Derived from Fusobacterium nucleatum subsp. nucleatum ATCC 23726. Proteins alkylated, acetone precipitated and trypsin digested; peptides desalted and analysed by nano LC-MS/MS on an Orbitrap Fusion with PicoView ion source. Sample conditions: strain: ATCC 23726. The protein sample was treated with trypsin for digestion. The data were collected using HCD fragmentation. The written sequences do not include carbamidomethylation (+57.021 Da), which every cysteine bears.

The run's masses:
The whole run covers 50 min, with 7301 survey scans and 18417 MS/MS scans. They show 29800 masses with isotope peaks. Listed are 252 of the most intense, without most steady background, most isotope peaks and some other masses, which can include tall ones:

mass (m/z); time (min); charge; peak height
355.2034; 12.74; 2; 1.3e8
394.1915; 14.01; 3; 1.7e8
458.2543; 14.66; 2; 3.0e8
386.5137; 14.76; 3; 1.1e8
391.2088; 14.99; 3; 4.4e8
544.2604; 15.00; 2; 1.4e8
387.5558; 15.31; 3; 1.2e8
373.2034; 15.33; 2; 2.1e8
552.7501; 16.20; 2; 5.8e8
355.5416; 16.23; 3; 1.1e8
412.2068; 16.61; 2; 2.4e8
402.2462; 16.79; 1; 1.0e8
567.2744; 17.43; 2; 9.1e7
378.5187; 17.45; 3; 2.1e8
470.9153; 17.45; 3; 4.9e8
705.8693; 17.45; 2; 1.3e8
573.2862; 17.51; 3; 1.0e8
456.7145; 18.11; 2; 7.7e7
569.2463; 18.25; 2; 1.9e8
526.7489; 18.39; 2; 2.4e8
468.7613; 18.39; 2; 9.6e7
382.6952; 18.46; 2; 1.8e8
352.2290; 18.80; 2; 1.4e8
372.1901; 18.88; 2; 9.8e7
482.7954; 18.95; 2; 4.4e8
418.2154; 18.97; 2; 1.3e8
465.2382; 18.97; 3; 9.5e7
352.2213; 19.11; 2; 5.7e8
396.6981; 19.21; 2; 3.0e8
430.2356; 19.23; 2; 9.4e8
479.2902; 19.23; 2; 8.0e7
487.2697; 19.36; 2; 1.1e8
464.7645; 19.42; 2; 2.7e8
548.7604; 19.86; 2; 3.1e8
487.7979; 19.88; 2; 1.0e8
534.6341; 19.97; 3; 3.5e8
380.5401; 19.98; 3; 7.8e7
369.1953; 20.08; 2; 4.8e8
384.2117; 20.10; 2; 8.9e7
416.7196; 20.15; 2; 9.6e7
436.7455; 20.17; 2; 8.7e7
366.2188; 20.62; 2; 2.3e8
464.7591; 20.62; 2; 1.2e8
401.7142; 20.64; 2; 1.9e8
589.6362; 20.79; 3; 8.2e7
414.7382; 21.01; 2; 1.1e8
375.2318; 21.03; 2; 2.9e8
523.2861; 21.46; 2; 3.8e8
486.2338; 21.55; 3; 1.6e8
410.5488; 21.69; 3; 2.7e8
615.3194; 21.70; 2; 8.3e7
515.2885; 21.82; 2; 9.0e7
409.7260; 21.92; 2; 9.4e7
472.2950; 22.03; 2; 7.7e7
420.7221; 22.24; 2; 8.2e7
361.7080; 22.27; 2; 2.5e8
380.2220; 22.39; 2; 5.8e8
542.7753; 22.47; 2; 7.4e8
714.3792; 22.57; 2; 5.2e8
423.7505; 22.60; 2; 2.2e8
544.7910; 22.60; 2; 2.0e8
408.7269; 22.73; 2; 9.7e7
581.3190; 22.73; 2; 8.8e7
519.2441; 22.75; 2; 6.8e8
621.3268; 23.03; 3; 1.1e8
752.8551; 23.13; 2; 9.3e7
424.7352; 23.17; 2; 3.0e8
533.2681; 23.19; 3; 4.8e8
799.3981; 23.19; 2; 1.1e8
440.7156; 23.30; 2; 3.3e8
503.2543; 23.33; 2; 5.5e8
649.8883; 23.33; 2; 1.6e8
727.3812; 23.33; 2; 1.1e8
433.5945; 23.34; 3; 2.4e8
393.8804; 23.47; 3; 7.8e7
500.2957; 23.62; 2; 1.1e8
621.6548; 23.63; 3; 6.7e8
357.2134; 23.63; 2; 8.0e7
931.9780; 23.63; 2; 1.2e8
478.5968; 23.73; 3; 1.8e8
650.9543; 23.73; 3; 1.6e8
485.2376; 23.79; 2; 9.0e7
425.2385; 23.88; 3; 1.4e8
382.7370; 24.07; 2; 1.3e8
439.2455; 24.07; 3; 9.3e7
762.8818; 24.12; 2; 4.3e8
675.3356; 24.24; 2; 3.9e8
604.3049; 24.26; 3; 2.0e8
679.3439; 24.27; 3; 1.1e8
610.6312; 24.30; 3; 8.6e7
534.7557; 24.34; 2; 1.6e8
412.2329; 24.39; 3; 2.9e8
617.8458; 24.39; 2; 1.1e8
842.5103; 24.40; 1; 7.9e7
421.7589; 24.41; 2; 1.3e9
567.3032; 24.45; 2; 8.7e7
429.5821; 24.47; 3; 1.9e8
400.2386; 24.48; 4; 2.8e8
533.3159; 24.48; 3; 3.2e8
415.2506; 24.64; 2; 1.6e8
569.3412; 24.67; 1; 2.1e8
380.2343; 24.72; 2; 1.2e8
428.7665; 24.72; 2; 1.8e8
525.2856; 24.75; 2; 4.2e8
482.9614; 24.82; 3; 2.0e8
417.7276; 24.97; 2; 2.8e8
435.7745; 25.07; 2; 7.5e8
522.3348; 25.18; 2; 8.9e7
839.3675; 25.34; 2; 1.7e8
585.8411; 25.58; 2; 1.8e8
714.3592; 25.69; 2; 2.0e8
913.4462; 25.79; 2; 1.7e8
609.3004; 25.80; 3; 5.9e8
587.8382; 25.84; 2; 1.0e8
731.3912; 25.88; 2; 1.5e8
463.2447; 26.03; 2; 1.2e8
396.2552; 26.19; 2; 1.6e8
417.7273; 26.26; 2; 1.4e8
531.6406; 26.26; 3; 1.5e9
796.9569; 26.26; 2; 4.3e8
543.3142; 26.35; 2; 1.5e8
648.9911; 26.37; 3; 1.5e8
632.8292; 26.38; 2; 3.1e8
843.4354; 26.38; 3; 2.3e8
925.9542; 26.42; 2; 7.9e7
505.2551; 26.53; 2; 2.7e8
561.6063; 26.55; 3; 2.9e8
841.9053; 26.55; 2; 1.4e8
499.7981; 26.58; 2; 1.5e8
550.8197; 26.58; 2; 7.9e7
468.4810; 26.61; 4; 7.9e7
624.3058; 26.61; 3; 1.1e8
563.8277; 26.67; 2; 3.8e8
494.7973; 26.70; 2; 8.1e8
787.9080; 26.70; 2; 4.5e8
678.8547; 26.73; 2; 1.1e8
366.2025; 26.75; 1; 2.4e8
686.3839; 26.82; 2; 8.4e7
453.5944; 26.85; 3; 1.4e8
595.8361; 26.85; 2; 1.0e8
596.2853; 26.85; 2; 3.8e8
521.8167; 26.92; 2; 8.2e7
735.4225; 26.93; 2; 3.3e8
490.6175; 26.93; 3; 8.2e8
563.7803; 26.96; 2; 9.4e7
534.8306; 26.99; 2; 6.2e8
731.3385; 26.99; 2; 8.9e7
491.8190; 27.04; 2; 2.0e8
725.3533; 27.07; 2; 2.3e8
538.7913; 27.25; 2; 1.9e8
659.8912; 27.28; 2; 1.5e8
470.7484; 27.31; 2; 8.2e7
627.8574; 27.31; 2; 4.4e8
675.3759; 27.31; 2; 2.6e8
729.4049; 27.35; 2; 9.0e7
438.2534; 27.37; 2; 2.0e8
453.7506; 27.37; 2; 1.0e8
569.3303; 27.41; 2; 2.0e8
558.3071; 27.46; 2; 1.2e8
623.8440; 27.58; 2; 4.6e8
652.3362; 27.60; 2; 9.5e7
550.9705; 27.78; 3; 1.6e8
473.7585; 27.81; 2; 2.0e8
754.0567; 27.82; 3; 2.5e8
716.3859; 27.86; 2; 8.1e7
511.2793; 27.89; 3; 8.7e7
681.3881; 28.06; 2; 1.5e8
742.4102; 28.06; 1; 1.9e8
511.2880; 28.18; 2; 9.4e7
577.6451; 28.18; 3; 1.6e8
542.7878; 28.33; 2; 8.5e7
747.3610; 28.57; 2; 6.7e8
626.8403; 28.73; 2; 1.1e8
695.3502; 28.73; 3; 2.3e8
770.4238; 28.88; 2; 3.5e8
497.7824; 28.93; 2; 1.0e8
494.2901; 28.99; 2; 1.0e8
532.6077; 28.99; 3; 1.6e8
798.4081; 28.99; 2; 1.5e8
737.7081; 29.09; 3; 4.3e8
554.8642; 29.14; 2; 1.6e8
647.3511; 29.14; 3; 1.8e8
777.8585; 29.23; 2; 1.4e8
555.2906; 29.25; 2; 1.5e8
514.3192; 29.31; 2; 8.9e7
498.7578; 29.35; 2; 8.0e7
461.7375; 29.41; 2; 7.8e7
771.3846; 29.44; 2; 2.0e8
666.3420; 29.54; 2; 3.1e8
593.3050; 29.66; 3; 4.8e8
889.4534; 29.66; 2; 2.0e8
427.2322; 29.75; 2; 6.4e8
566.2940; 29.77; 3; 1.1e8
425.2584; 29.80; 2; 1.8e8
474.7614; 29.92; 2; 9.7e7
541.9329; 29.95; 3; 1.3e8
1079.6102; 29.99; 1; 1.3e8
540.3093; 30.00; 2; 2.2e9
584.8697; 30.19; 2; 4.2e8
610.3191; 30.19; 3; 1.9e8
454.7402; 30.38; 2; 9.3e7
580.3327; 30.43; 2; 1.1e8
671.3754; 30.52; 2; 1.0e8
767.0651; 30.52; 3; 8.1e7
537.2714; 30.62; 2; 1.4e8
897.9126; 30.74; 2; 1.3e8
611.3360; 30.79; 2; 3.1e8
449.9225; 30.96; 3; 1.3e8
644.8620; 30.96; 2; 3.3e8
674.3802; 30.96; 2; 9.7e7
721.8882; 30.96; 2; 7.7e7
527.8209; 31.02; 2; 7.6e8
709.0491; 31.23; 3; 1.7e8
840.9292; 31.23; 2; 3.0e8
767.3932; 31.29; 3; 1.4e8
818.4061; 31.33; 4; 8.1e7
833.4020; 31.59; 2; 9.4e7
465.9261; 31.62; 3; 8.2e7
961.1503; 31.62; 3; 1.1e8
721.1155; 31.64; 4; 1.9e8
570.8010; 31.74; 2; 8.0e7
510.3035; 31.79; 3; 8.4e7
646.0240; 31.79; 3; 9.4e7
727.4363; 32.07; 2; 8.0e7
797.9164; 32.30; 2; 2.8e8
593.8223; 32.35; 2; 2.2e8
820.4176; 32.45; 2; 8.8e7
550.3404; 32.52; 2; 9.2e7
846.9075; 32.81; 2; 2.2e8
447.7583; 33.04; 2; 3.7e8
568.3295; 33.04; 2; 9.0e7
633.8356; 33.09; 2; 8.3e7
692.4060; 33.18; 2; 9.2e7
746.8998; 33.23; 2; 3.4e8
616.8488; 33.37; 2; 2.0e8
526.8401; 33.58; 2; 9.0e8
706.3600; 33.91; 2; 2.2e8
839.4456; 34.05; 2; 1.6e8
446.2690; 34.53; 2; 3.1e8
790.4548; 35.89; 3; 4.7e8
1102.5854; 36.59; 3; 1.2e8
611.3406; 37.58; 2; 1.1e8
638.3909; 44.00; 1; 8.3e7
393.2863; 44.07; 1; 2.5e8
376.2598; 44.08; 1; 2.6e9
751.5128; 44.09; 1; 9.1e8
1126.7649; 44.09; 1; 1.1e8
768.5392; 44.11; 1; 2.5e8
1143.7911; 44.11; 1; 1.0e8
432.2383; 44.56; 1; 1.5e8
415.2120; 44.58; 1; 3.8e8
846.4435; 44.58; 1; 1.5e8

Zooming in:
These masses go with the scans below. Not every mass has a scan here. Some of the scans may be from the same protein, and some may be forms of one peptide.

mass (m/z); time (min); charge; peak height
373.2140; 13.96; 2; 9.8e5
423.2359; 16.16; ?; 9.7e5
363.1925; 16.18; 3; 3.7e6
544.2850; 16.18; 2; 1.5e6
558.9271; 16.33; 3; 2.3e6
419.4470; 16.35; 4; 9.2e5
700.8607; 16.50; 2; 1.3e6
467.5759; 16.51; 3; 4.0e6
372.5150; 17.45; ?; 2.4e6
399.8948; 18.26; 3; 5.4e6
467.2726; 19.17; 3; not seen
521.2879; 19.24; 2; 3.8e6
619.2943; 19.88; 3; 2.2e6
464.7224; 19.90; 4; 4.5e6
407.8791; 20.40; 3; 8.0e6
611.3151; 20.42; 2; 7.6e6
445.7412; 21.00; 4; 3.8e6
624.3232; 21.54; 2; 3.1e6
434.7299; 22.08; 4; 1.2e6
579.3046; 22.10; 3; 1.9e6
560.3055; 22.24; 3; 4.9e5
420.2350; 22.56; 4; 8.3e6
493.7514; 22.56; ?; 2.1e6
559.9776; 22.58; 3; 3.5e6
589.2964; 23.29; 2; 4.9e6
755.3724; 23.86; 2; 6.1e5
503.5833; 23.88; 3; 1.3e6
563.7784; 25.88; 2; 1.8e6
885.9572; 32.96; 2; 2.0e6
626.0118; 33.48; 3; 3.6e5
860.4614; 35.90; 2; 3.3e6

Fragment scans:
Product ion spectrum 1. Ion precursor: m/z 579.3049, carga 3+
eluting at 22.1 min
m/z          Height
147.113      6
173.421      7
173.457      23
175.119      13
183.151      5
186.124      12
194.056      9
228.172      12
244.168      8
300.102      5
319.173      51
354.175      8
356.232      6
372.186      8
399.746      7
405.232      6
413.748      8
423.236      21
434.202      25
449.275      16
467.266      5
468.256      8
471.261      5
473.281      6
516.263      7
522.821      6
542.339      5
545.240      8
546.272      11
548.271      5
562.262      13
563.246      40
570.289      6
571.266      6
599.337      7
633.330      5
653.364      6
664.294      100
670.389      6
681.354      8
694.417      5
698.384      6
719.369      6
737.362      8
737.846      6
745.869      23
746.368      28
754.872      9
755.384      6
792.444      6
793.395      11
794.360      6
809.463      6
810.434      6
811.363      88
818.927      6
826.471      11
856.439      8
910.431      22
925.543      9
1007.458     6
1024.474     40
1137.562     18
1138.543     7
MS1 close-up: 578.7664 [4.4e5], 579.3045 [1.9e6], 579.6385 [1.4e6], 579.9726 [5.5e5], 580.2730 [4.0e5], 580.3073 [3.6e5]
Sequence: VKQDKINVFTEDGSR
Conf.: 0.99
Peak labels:
ion	m/z
y(1)	175.119
y(3)	319.173
y(4)	434.202
y(5)	563.246
y(6)	664.294
y(7)	811.363
y(8)	910.431
y(9)	1024.474
y(10)	1137.562
y(11)++	633.330
y(13)++	754.872
y(14)++	818.927
b(2)	228.172
b(3)	356.232
b(4)	471.261
b(7)	826.471
b(7)++	413.748
b(8)	925.543
y(5)-H2O	545.240
y(9)-NH3	1007.458
y(13)-H2O++	745.869
y(13)-NH3++	746.368
b(7)-NH3	809.463
b(7)-NH3++	405.232

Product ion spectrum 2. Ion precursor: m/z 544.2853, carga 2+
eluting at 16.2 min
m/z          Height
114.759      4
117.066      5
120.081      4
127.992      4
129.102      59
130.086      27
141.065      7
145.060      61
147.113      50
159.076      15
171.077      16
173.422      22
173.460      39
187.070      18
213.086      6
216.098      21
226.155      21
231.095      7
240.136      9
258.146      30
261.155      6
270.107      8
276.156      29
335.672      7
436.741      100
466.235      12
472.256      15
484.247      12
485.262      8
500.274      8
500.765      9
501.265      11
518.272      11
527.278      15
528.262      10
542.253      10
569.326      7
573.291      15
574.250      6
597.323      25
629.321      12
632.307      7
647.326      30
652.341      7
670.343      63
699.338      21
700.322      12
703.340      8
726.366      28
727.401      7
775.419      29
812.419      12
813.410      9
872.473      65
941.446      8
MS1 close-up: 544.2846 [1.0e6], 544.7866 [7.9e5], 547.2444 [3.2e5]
Sequence: SGAPKEEIEK
Conf.: 0.99
Peak labels:
ion	m/z
y(1)	147.113
y(2)	276.156
y(4)	518.272
y(5)	647.326
y(6)	775.419
y(7)	872.473
y(7)++	436.741
y(8)++	472.256
y(9)++	500.765
b(2)	145.060
b(3)	216.098
b(7)	699.338
b(8)	812.419
b(9)	941.446
y(1)-H2O	129.102
y(1)-NH3	130.086
y(2)-H2O	258.146
y(4)-H2O	500.274
y(4)-NH3	501.265
y(5)-H2O	629.321
a(2)	117.066
int. PK	226.155
int. PKEEI	597.323
int. PKEEIE	726.366

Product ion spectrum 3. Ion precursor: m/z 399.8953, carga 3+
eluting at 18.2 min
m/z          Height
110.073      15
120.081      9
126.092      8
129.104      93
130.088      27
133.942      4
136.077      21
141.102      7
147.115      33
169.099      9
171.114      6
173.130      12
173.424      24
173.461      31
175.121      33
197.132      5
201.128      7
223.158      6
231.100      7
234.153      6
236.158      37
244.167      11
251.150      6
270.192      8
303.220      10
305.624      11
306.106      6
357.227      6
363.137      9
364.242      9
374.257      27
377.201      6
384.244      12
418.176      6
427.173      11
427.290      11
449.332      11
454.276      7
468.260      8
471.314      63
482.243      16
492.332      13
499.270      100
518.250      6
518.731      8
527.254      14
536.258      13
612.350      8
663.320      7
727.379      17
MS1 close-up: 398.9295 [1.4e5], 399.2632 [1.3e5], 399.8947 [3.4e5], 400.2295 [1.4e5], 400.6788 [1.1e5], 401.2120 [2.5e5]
Sequence: RINDLDPAKR
Conf.: 0.99
Peak labels:
ion	m/z
y(1)	175.121
y(2)	303.220
y(3)	374.257
y(4)	471.314
y(4)++	236.158
b(2)	270.192
b(3)	384.244
b(4)	499.270
b(5)	612.350
b(6)	727.379
y(3)-NH3	357.227
y(4)-NH3	454.276
b(4)-NH3	482.243

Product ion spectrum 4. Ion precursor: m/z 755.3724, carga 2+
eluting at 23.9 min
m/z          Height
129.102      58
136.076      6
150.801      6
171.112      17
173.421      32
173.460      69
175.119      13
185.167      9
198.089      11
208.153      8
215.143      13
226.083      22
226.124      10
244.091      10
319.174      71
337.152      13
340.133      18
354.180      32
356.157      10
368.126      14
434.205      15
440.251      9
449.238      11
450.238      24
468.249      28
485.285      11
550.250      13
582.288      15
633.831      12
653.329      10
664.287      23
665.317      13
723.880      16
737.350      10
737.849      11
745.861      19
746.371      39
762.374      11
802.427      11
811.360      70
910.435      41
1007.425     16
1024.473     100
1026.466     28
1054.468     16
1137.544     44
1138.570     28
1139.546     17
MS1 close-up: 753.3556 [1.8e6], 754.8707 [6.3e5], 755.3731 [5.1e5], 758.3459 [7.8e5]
Sequence: QDKINVFTEDGSR as its M+1 isotope
Conf.: 0.99
Peak labels:
ion	m/z
y(1)	175.119
y(3)	319.174
y(4)	434.205
y(6)	664.287
y(7)	811.360
y(8)	910.435
y(9)	1024.473
y(10)	1137.544
b(2)	244.091
y(9)-NH3	1007.425
b(2)-H2O	226.083
b(3)-H2O	354.180
b(4)-NH3	468.249
b(5)-NH3	582.288
p-H2O++	745.861
p-NH3++	746.371

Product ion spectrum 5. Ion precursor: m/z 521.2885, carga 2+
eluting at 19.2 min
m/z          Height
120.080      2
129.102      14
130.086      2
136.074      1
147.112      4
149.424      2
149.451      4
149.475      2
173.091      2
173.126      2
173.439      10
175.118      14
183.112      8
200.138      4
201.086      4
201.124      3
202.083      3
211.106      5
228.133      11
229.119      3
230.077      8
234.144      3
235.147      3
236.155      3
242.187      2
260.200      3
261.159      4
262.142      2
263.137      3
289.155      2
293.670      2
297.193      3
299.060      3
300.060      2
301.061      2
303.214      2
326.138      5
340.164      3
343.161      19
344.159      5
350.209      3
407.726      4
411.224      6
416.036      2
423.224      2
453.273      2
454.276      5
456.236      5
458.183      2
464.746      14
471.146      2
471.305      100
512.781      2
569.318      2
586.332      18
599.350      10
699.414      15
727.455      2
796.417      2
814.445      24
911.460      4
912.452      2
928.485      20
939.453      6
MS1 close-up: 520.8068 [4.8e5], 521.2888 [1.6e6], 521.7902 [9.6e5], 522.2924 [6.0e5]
Compared with scan 3, this peptide measures about 156.10 Da lighter. The peaks in common include scan 3's y(1), y(2), y(4) and y(4)++. Moved by the same mass: scan 3's b(4) to 343.161 (b(3) here).
Sequence: INDLDPAKR
Conf.: 0.99
Peak labels:
ion	m/z
y(1)	175.118
y(2)	303.214
y(4)	471.305
y(4)++	236.155
y(5)	586.332
y(5)++	293.670
y(6)	699.414
y(6)++	350.209
y(7)	814.445
y(7)++	407.726
y(8)	928.485
y(8)++	464.746
b(2)	228.133
b(3)	343.161
y(4)-NH3	454.276
y(8)-NH3	911.460
y(8)-NH3++	456.236
b(2)-NH3	211.106
b(3)-NH3	326.138
a(2)	200.138
p-NH3++	512.781
int. DL-CO	201.124
int. ND-CO	202.083
int. DL	229.119
int. ND	230.077
int. PAK	297.193

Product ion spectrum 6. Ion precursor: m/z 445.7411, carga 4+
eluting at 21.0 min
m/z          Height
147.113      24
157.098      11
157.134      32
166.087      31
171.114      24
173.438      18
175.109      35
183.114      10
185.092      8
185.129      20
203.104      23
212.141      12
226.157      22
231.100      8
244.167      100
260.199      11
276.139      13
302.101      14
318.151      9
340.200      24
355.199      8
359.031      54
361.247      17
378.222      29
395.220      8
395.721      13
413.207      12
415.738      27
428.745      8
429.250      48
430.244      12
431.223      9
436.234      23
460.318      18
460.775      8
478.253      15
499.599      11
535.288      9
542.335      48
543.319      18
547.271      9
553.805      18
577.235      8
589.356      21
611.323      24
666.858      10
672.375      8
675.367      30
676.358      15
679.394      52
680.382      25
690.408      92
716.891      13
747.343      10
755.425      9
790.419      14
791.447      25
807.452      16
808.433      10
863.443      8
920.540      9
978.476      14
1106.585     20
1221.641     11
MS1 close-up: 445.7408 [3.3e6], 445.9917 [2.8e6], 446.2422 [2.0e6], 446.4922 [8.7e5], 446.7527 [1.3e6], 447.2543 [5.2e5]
Sequence: IAVM(+15.99)KDGEIQHLGQPK
Conf.: 0.99
Peak labels:
ion	m/z
y(1)	147.113
y(2)	244.167
y(4)	429.250
y(5)	542.335
y(6)	679.394
y(6)++	340.200
y(7)	807.452
y(8)	920.540
y(8)++	460.775
y(10)	1106.585
y(10)++	553.805
y(11)	1221.641
y(11)++	611.323
y(12)++	675.367
y(13)+++	499.599
b(2)	185.129
b(12)++	676.358
y(2)-H2O	226.157
y(3)-NH3	355.199
y(7)-NH3	790.419
y(7)-NH3++	395.721
y(12)-NH3++	666.858
b(9)-H2O++	478.253
b(15)-H2O++	808.433
a(2)	157.134
int. AV	171.114
int. M(+15.99)K	276.139
int. DGE	302.101
int. AVM(+15.99)	318.151
int. QHLG	436.234

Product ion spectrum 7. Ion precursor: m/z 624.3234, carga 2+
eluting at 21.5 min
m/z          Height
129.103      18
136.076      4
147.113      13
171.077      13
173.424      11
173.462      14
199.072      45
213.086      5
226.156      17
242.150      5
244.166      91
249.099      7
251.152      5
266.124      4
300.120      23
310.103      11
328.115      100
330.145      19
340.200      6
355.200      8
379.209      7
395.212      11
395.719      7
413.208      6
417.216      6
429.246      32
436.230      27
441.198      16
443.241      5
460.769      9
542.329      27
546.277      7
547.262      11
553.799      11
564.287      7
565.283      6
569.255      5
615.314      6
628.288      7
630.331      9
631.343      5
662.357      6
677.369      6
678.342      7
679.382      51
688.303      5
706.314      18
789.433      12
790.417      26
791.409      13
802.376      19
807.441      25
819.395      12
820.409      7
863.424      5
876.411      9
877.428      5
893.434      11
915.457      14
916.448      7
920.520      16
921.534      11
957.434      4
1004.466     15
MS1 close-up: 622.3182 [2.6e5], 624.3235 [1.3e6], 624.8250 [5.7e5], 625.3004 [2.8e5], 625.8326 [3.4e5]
Compared with scan 6, this peptide measures about 532.30 Da lighter. Shared peaks include that scan's y(4), y(5), y(6), y(6)++, y(7), y(8), y(8)++ and y(10)++.
Sequence: (+26.02)-DGEIQHLGQPK
Conf.: 0.90
Peak labels:
ion	m/z
y(1)	147.113
y(2)	244.166
y(4)	429.246
y(5)	542.329
y(6)	679.382
y(6)++	340.200
y(7)	807.441
y(8)	920.520
y(8)++	460.769
y(10)++	553.799
b(2)	199.072
b(3)	328.115
b(4)	441.198
b(5)	569.255
b(6)	706.314
b(7)	819.395
b(8)	876.411
b(9)	1004.466
y(1)-H2O	129.103
y(2)-H2O	226.156
y(3)-NH3	355.200
y(6)-NH3	662.357
y(7)-NH3	790.417
y(7)-NH3++	395.719
b(3)-H2O	310.103
b(6)-H2O	688.303
b(7)-NH3	802.376
a(2)	171.077
a(3)	300.120
p-H2O++	615.314
int. IQ	242.150
int. HL	251.152
int. QH	266.124
int. IQH	379.209
int. QHLG	436.230

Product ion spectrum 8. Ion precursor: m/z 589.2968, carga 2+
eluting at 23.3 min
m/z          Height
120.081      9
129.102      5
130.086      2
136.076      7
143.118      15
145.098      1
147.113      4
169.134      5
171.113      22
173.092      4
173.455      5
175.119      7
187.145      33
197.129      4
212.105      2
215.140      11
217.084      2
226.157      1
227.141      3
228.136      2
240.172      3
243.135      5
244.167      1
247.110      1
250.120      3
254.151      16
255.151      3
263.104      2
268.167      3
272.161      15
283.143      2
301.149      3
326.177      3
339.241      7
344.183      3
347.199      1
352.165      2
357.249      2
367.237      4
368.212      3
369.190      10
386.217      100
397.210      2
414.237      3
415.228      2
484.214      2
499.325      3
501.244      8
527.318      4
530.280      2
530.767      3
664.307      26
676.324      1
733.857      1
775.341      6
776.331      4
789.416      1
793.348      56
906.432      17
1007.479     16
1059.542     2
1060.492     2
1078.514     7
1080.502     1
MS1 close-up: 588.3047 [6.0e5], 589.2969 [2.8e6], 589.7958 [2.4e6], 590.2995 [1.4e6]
Sequence: VATIEYDPNR
Conf.: 0.99
Peak labels:
ion	m/z
y(1)	175.119
y(3)	386.217
y(4)	501.244
y(5)	664.307
y(6)	793.348
y(7)	906.432
y(8)	1007.479
y(9)	1078.514
b(2)	171.113
b(3)	272.161
y(3)-NH3	369.190
y(4)-NH3	484.214
y(6)-H2O	775.341
b(3)-H2O	254.151
b(4)-H2O	367.237
a(2)	143.118
a(3)	244.167
int. AT-CO	145.098
int. AT	173.092
int. TI-CO	187.145
int. TI-H2O	197.129
int. PN	212.105
int. TI	215.140
int. IE	243.135
int. TIE	344.183
imm. Y	136.076

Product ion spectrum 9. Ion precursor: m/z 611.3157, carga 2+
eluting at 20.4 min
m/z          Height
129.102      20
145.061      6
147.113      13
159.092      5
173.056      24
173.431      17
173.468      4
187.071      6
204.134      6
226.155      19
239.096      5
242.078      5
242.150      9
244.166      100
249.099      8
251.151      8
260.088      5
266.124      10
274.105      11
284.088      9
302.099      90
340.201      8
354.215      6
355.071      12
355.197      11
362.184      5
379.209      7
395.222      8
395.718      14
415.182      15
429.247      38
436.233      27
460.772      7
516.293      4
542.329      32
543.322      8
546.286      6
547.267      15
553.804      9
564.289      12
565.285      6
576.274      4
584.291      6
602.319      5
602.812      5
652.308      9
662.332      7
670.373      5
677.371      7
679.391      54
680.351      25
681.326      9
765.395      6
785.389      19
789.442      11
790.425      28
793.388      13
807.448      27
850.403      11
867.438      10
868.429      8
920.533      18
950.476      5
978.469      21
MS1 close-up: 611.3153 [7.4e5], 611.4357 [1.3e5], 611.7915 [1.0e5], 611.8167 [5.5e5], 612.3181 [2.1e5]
Relative to scan 7, the neutral mass is about 26.02 Da lighter. Recurring here: scan 7's y(4), y(5), y(6), y(6)++, y(7), y(8), y(8)++ and y(10)++. Moved by the same mass: that scan's b(2) to 173.056, b(3) to 302.099, b(4) to 415.182, b(7) to 793.388, b(8) to 850.403.
Sequence: DGEIQHLGQPK
Conf.: 0.99
Peak labels:
ion	m/z
y(1)	147.113
y(2)	244.166
y(4)	429.247
y(5)	542.329
y(6)	679.391
y(6)++	340.201
y(7)	807.448
y(8)	920.533
y(8)++	460.772
y(10)++	553.804
b(2)	173.056
b(3)	302.099
b(4)	415.182
b(7)	793.388
b(8)	850.403
b(9)	978.469
y(1)-H2O	129.102
y(2)-H2O	226.155
y(3)-H2O	354.215
y(3)-NH3	355.197
y(7)-NH3	790.425
y(7)-NH3++	395.718
y(9)-H2O++	516.293
b(3)-H2O	284.088
a(2)	145.061
a(3)	274.105
a(7)	765.395
a(9)	950.476
p-H2O++	602.319
p-NH3++	602.812
int. GE	187.071
int. IQ	242.150
int. HL	251.151
int. QH	266.124
int. IQH	379.209
int. QHLG	436.233

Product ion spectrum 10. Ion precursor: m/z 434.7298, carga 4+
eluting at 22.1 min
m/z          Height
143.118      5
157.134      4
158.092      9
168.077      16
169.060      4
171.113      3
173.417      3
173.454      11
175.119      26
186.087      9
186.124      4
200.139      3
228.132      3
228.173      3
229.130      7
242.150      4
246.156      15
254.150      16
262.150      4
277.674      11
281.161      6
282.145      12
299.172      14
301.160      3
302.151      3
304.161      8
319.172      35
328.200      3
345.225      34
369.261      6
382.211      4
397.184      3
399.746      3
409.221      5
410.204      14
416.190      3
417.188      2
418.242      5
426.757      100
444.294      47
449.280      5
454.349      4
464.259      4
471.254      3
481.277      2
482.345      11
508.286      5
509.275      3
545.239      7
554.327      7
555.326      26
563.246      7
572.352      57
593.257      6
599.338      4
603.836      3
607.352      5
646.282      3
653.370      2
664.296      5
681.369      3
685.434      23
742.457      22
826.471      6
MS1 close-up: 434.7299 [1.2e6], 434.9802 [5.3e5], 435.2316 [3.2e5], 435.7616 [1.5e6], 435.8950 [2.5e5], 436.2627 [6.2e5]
The same neutral mass as scan 1, in a different charge state and at about the same time. The peaks in common include scan 1's b(2), b(4), b(7), y(1), y(3), y(5) and y(6).
Sequence: VKQDKINVFTEDGSR
Conf.: 0.99
Peak labels:
ion	m/z
y(1)	175.119
y(2)	262.150
y(3)	319.172
y(5)	563.246
y(6)	664.296
b(2)	228.173
b(4)	471.254
b(7)	826.471
y(1)-NH3	158.092
y(3)-H2O	301.160
y(3)-NH3	302.151
y(4)-H2O	416.190
y(5)-H2O	545.239
y(6)-H2O	646.282
y(7)-H2O++	397.184

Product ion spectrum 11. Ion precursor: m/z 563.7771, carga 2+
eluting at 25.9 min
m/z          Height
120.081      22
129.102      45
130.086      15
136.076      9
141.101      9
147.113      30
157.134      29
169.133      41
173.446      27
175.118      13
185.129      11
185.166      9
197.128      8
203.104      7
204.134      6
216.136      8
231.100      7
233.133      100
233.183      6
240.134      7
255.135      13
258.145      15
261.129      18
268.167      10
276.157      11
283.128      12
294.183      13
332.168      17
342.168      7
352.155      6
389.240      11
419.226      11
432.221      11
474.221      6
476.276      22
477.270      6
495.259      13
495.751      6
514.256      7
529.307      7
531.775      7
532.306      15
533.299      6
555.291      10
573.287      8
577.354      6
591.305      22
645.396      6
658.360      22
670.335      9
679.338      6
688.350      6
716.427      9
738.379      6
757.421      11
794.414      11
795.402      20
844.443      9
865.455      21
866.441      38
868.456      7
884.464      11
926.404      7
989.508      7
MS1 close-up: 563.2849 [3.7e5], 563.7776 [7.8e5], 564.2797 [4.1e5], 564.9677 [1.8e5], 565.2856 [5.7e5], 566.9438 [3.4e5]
Sequence: M(+15.99)IAGFN(+0.98)SIEK
Conf.: 0.99
Peak labels:
ion	m/z
y(1)	147.113
y(2)	276.157
y(3)	389.240
y(4)	476.276
y(5)	591.305
y(6)	738.379
y(7)	795.402
y(8)	866.441
b(2)	261.129
b(3)	332.168
y(1)-H2O	129.102
y(1)-NH3	130.086
y(2)-H2O	258.145
y(5)-H2O	573.287
b(2)-CH4SO	197.128
b(3)-CH4SO	268.167
a(2)	233.133
imm. F	120.081

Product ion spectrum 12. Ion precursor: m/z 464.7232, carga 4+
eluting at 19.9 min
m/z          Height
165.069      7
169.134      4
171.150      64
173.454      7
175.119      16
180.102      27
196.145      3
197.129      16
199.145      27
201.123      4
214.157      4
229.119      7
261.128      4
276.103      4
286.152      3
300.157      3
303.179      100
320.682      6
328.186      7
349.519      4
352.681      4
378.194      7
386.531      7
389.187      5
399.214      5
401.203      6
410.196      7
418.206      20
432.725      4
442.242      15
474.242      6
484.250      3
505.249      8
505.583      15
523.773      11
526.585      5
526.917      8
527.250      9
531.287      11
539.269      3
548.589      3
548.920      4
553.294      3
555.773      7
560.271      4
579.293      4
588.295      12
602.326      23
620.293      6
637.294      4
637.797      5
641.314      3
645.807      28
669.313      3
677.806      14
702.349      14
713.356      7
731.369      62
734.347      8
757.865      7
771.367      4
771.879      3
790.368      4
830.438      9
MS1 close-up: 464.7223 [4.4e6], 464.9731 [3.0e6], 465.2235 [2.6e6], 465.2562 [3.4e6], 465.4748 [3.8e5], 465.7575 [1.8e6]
Sequence: LM(+15.99)QIDEYKDRM(+15.99)PER
Conf.: 0.99
Peak labels:
ion	m/z
y(1)	175.119
y(5)++	352.681
y(6)++	410.196
y(7)++	474.242
y(8)++	555.773
y(9)++	620.293
y(10)++	677.806
y(11)++	734.347
b(2)	261.128
b(3)	389.187
y(2)-H2O	286.152
y(4)-CH4SO	484.250
y(5)-CH4SO++	320.682
y(6)-CH4SO++	378.194
y(7)-CH4SO++	442.242
y(8)-CH4SO++	523.773
y(9)-CH4SO++	588.295
y(11)-CH4SO++	702.349
b(2)-CH4SO	197.129
b(10)-H2O++	645.807

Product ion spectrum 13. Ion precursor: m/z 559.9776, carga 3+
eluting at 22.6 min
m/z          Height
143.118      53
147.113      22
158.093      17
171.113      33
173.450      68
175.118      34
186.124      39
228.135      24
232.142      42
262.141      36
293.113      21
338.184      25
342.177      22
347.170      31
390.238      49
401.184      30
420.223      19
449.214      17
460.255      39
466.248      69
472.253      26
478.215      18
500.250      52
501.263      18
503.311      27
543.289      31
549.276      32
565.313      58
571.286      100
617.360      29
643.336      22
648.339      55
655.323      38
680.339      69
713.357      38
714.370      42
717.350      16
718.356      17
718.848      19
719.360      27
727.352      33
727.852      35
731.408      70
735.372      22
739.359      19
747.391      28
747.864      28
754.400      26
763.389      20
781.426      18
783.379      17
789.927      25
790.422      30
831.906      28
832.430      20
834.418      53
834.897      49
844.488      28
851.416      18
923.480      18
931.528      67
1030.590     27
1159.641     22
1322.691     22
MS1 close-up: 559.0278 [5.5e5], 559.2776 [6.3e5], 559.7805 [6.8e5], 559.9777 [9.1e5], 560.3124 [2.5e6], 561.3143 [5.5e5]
Sequence: VAGKYEVSLNNIKDK
Conf.: 0.99
Peak labels:
ion	m/z
y(1)	147.113
y(2)	262.141
y(3)	390.238
y(4)	503.311
y(5)	617.360
y(6)	731.408
y(7)	844.488
y(8)	931.528
y(9)	1030.590
y(10)	1159.641
y(11)	1322.691
y(13)++	754.400
y(14)++	789.927
b(2)	171.113
b(3)	228.135
b(6)	648.339
b(7)	747.391
y(6)-NH3	714.370
y(14)-NH3++	781.426
a(2)	143.118
int. LNN	342.177
int. AGKY	420.223
y(14)++ isotope	790.422

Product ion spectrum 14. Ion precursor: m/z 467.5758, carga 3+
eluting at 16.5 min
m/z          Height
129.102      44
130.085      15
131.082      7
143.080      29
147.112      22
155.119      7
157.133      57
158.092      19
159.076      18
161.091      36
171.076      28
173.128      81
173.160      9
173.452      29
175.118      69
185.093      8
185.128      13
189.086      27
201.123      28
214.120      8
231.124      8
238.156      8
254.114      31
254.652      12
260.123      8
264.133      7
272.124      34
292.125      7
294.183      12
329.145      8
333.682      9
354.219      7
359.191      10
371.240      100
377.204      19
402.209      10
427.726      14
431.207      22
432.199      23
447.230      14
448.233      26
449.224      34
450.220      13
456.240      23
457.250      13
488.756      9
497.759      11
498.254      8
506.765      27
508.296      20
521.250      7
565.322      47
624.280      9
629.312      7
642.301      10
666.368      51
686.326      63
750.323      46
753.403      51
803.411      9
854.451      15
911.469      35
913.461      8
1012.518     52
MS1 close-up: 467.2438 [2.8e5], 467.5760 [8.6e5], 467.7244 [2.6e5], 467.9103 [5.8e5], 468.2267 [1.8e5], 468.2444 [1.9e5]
Sequence: STTVTGTSTGHPVR
Conf.: 0.99
Peak labels:
ion	m/z
y(1)	175.118
y(3)	371.240
y(4)	508.296
y(4)++	254.652
y(5)	565.322
y(6)	666.368
y(6)++	333.682
y(7)	753.403
y(7)++	377.204
y(8)	854.451
y(8)++	427.726
y(9)	911.469
y(9)++	456.240
y(10)	1012.518
y(10)++	506.765
b(2)	189.086
y(1)-NH3	158.092
y(3)-NH3	354.219
y(9)-H2O++	447.230
y(10)-H2O++	497.759
y(10)-NH3++	498.254
b(2)-H2O	171.076
b(3)-H2O	272.124
a(2)	161.091
int. TG-CO	131.082
int. TG	159.076
int. TV-CO	173.128
int. TV	201.123
int. TGT	260.123
int. TVTG	359.191

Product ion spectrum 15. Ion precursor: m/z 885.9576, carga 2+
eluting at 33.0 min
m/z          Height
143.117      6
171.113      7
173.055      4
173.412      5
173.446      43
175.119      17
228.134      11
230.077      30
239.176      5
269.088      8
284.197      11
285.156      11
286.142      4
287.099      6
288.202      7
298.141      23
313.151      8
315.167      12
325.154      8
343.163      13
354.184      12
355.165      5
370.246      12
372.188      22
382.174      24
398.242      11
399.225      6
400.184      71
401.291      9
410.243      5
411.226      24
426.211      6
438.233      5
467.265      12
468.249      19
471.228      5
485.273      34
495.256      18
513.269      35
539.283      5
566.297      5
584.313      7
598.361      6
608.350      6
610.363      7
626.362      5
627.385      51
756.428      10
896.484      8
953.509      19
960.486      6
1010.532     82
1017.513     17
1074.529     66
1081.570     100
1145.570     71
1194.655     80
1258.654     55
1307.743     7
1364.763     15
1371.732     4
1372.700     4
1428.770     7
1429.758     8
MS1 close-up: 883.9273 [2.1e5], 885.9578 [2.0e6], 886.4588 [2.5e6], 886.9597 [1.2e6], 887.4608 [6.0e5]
Sequence: DGGLGIIAGGGM(+15.99)EPELLR
Conf.: 0.99
Peak labels:
ion	m/z
y(1)	175.119
y(2)	288.202
y(3)	401.291
y(5)	627.385
y(6)	756.428
y(8)	960.486
y(9)	1017.513
y(10)	1074.529
y(11)	1145.570
y(12)	1258.654
y(13)	1371.732
y(14)	1428.770
b(2)	173.055
b(3)	230.077
b(4)	343.163
b(5)	400.184
b(6)	513.269
b(7)	626.362
y(5)-NH3	610.363
y(8)-CH4SO	896.484
y(9)-CH4SO	953.509
y(10)-CH4SO	1010.532
y(11)-CH4SO	1081.570
y(12)-CH4SO	1194.655
y(13)-CH4SO	1307.743
y(14)-CH4SO	1364.763
b(4)-H2O	325.154
b(5)-H2O	382.174
b(6)-H2O	495.256
b(7)-H2O	608.350
a(4)	315.167
a(5)	372.188
a(6)	485.273
a(7)	598.361
int. GL-CO	143.117
int. GL	171.113
int. GGL	228.134
int. LGI	284.197
int. GGLG	285.156

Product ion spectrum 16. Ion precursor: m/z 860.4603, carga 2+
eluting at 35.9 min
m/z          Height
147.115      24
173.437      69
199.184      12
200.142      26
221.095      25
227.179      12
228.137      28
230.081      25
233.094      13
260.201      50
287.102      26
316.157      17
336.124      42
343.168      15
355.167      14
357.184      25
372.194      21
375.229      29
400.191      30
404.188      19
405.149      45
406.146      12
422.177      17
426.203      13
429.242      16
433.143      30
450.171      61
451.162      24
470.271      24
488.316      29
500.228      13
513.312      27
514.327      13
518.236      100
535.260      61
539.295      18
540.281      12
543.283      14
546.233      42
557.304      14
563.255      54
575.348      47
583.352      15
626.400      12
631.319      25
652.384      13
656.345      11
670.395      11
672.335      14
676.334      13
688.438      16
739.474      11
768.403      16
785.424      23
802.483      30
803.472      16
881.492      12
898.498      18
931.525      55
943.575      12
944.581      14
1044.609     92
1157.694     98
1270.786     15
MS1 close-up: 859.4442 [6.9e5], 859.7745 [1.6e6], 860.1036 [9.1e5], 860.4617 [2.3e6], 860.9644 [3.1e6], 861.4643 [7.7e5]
Sequence: YGDNIIIENLSLDIK
Conf.: 0.99
Peak labels:
ion	m/z
y(1)	147.115
y(2)	260.201
y(3)	375.229
y(4)	488.316
y(5)	575.348
y(6)	688.438
y(7)	802.483
y(8)	931.525
y(9)	1044.609
y(10)	1157.694
y(11)	1270.786
b(2)	221.095
b(3)	336.124
b(4)	450.171
b(5)	563.255
b(6)	676.334
b(4)-NH3	433.143
b(5)-NH3	546.233
a(5)	535.260
int. GDN	287.102
int. SLD	316.157
int. DNI	343.168
int. IEN	357.184
int. GDNI	400.191
int. LSLD	429.242
int. IIEN	470.271

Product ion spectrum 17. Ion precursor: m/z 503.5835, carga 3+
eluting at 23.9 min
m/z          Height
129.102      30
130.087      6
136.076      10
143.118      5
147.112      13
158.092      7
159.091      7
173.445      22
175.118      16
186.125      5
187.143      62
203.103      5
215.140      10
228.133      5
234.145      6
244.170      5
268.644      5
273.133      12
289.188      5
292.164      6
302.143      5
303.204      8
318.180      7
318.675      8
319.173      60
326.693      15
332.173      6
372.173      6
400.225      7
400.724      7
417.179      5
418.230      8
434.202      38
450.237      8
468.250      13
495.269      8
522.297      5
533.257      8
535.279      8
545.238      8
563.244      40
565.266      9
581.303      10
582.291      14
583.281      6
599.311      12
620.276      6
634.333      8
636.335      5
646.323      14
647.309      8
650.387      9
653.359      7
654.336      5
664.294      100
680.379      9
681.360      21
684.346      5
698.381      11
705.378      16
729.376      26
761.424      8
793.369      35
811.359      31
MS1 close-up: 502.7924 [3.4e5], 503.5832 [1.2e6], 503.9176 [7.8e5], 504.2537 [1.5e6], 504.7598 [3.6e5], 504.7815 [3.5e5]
Against scan 10, this peptide measures about 227.16 Da lighter. The peaks in common include that scan's y(1), y(3), y(5) and y(6). Moved by the same mass: scan 10's b(7) to 599.311 (b(5) here).
Sequence: QDKINVFTEDGSR
Conf.: 0.99
Peak labels:
ion	m/z
y(1)	175.118
y(3)	319.173
y(4)	434.202
y(5)	563.244
y(6)	664.294
y(7)	811.359
b(5)	599.311
b(6)	698.381
y(1)-NH3	158.092
y(3)-NH3	302.143
y(4)-NH3	417.179
y(5)-H2O	545.238
b(4)-NH3	468.250
b(5)-H2O	581.303
b(5)-NH3	582.291
b(6)-H2O	680.379
b(6)-NH3	681.360
int. IN	228.133

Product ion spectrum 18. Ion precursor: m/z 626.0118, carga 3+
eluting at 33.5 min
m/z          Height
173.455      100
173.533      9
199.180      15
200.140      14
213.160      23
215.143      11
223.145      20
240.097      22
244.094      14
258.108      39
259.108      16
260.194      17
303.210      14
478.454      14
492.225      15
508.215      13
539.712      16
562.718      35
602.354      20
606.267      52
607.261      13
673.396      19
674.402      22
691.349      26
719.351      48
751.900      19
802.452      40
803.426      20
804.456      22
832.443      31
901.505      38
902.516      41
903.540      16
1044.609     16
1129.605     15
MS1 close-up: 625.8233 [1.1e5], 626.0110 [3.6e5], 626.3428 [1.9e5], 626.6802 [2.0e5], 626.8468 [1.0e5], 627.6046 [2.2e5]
Compared with scan 16, this peptide measures about 156.11 Da heavier. Shared peaks include scan 16's y(2) and y(9). Shifted by that mass: scan 16's b(3) to 492.225 (b(4) here), b(4) to 606.267 (b(5) here), b(5) to 719.351 (b(6) here), b(6) to 832.443 (b(7) here).
Sequence: RYGDNIIIENLSLDIK
Conf.: 0.90
Peak labels:
ion	m/z
y(2)	260.194
y(7)	802.452
y(9)	1044.609
b(4)	492.225
b(5)	606.267
b(6)	719.351
b(7)	832.443

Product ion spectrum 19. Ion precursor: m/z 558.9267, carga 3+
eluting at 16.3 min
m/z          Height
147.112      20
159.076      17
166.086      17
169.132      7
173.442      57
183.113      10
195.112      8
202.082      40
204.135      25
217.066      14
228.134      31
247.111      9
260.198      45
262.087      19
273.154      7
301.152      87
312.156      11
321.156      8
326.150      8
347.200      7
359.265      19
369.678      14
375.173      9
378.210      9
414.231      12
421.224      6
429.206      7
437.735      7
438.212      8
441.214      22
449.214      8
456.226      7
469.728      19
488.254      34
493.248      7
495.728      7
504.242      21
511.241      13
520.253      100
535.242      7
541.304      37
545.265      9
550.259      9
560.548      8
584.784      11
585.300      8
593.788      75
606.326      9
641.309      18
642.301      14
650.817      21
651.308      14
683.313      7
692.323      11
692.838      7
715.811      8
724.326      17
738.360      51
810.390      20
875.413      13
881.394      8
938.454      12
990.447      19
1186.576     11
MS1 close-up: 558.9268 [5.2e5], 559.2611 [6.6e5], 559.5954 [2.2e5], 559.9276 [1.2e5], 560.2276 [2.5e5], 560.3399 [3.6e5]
Sequence: GAVM(+15.99)NPVDHPHGGGEGK
Conf.: 0.99
Peak labels:
ion	m/z
y(1)	147.112
y(2)	204.135
y(6)	504.242
y(7)	641.309
y(7)++	321.156
y(8)	738.360
y(8)++	369.678
y(9)	875.413
y(9)++	438.212
y(10)	990.447
y(10)++	495.728
y(11)++	545.265
y(12)	1186.576
y(12)++	593.788
y(13)++	650.817
y(14)++	724.326
b(3)	228.134
b(4)	375.173
y(5)-H2O	429.206
y(7)-H2O++	312.156
y(12)-H2O++	584.784
y(13)-NH3++	642.301
y(14)-NH3++	715.811

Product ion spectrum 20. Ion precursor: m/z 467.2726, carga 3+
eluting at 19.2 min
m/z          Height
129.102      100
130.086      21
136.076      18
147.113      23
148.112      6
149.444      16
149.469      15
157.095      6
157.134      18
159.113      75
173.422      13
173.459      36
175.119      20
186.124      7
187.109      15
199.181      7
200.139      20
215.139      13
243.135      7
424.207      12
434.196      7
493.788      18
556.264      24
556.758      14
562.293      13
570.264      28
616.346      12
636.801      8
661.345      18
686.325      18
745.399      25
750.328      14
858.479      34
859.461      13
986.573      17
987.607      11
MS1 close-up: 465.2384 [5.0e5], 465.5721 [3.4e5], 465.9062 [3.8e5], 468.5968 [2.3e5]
Sequence: SVNIKIENAQKR
Conf.: 0.95
Peak labels:
ion	m/z
y(1)	175.119
y(5)	616.346
y(6)	745.399
y(7)	858.479
y(8)	986.573
y(8)++	493.788
b(2)	187.109
a(2)	159.113

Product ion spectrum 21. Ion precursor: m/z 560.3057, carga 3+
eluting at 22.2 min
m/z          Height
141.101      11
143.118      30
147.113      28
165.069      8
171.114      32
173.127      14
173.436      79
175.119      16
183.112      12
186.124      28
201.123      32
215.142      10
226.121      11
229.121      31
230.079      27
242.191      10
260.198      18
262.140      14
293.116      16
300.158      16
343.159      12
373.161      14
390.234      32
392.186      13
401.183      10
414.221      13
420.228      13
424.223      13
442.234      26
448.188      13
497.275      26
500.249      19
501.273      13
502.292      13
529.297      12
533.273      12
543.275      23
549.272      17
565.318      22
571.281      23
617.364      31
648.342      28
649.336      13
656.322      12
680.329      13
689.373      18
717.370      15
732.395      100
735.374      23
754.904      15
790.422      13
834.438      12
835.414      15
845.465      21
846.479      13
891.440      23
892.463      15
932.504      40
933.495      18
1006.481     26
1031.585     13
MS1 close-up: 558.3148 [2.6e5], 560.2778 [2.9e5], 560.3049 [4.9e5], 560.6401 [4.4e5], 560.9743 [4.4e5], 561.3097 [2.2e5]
Against scan 13, the neutral mass is about 0.98 Da heavier. Recurring here: that scan's b(2), b(6), y(1), y(2), y(3) and y(5). Shifted by that mass, divided by the ion's charge: scan 13's y(6) to 732.395, y(7) to 845.465, y(8) to 932.504, y(9) to 1031.585, y(13)++ to 754.904.
Sequence: VAGKYEVSLN(+0.98)NIKDK
Conf.: 0.95
Peak labels:
ion	m/z
y(1)	147.113
y(2)	262.140
y(3)	390.234
y(5)	617.364
y(6)	732.395
y(7)	845.465
y(8)	932.504
y(9)	1031.585
y(13)++	754.904
y(14)++	790.422
b(2)	171.114
b(6)	648.342
b(8)	834.438
a(2)	143.118
int. YEV	392.186
int. AGKY	420.228

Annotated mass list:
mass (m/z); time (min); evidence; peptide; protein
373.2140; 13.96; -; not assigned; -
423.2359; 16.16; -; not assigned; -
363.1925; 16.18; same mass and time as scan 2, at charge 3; SGAPKEEIEK; fabI
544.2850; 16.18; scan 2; SGAPKEEIEK; fabI
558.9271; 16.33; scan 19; GAVM(+15.99)NPVDHPHGGGEGK; rplB
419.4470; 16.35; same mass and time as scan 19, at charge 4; GAVM(+15.99)NPVDHPHGGGEGK; rplB
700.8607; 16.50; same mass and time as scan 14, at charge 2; STTVTGTSTGHPVR; fabI
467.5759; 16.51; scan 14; STTVTGTSTGHPVR; fabI
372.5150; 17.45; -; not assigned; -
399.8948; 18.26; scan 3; RINDLDPAKR; fbpC
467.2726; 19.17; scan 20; SVNIKIENAQKR; fbpC
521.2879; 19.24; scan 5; INDLDPAKR; fbpC
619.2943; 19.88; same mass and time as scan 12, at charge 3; LM(+15.99)QIDEYKDRM(+15.99)PER; fbpC
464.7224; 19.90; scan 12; LM(+15.99)QIDEYKDRM(+15.99)PER; fbpC
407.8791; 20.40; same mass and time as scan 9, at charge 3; DGEIQHLGQPK; fbpC
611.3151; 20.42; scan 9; DGEIQHLGQPK; fbpC
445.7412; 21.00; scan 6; IAVM(+15.99)KDGEIQHLGQPK; fbpC
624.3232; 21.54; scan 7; (+26.02)-DGEIQHLGQPK; fbpC
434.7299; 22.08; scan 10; VKQDKINVFTEDGSR; fbpC
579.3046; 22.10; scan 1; VKQDKINVFTEDGSR; fbpC
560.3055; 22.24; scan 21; VAGKYEVSLN(+0.98)NIKDK; fbpC
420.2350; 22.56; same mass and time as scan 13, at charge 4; VAGKYEVSLNNIKDK; fbpC
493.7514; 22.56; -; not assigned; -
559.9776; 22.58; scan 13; VAGKYEVSLNNIKDK; fbpC
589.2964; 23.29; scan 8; VATIEYDPNR; rplB
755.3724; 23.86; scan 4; QDKINVFTEDGSR as its M+1 isotope; fbpC
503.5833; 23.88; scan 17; QDKINVFTEDGSR; fbpC
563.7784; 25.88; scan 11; M(+15.99)IAGFN(+0.98)SIEK; fbpC
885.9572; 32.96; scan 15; DGGLGIIAGGGM(+15.99)EPELLR; fabI
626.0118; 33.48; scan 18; RYGDNIIIENLSLDIK; fbpC
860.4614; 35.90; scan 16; YGDNIIIENLSLDIK; fbpC

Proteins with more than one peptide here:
- Scans 1, 3, 4, 5, 6, 7, 9, 10, 11, 12, 13, 16, 17, 18, 20 and 21: 12 peptides of Fe(3+) ions import ATP-binding protein FbpC (fbpC, Q8RGC8). These scans cover residues 2-28, 49-58, 67-76, 121-134, 205-220, 252-266 and 340-354 of its 371 residues.
- Scans 2, 14 and 15: 3 peptides of Putative enoyl-[acyl-carrier-protein] reductase II (fabI, D5RC53). These scans cover residues 36-53, 218-231 and 247-256 of its 318 residues.
- Scans 8 and 19: 2 peptides of Large ribosomal subunit protein uL2 (rplB, Q8RIF8). These scans cover residues 78-87 and 222-238 of its 276 residues.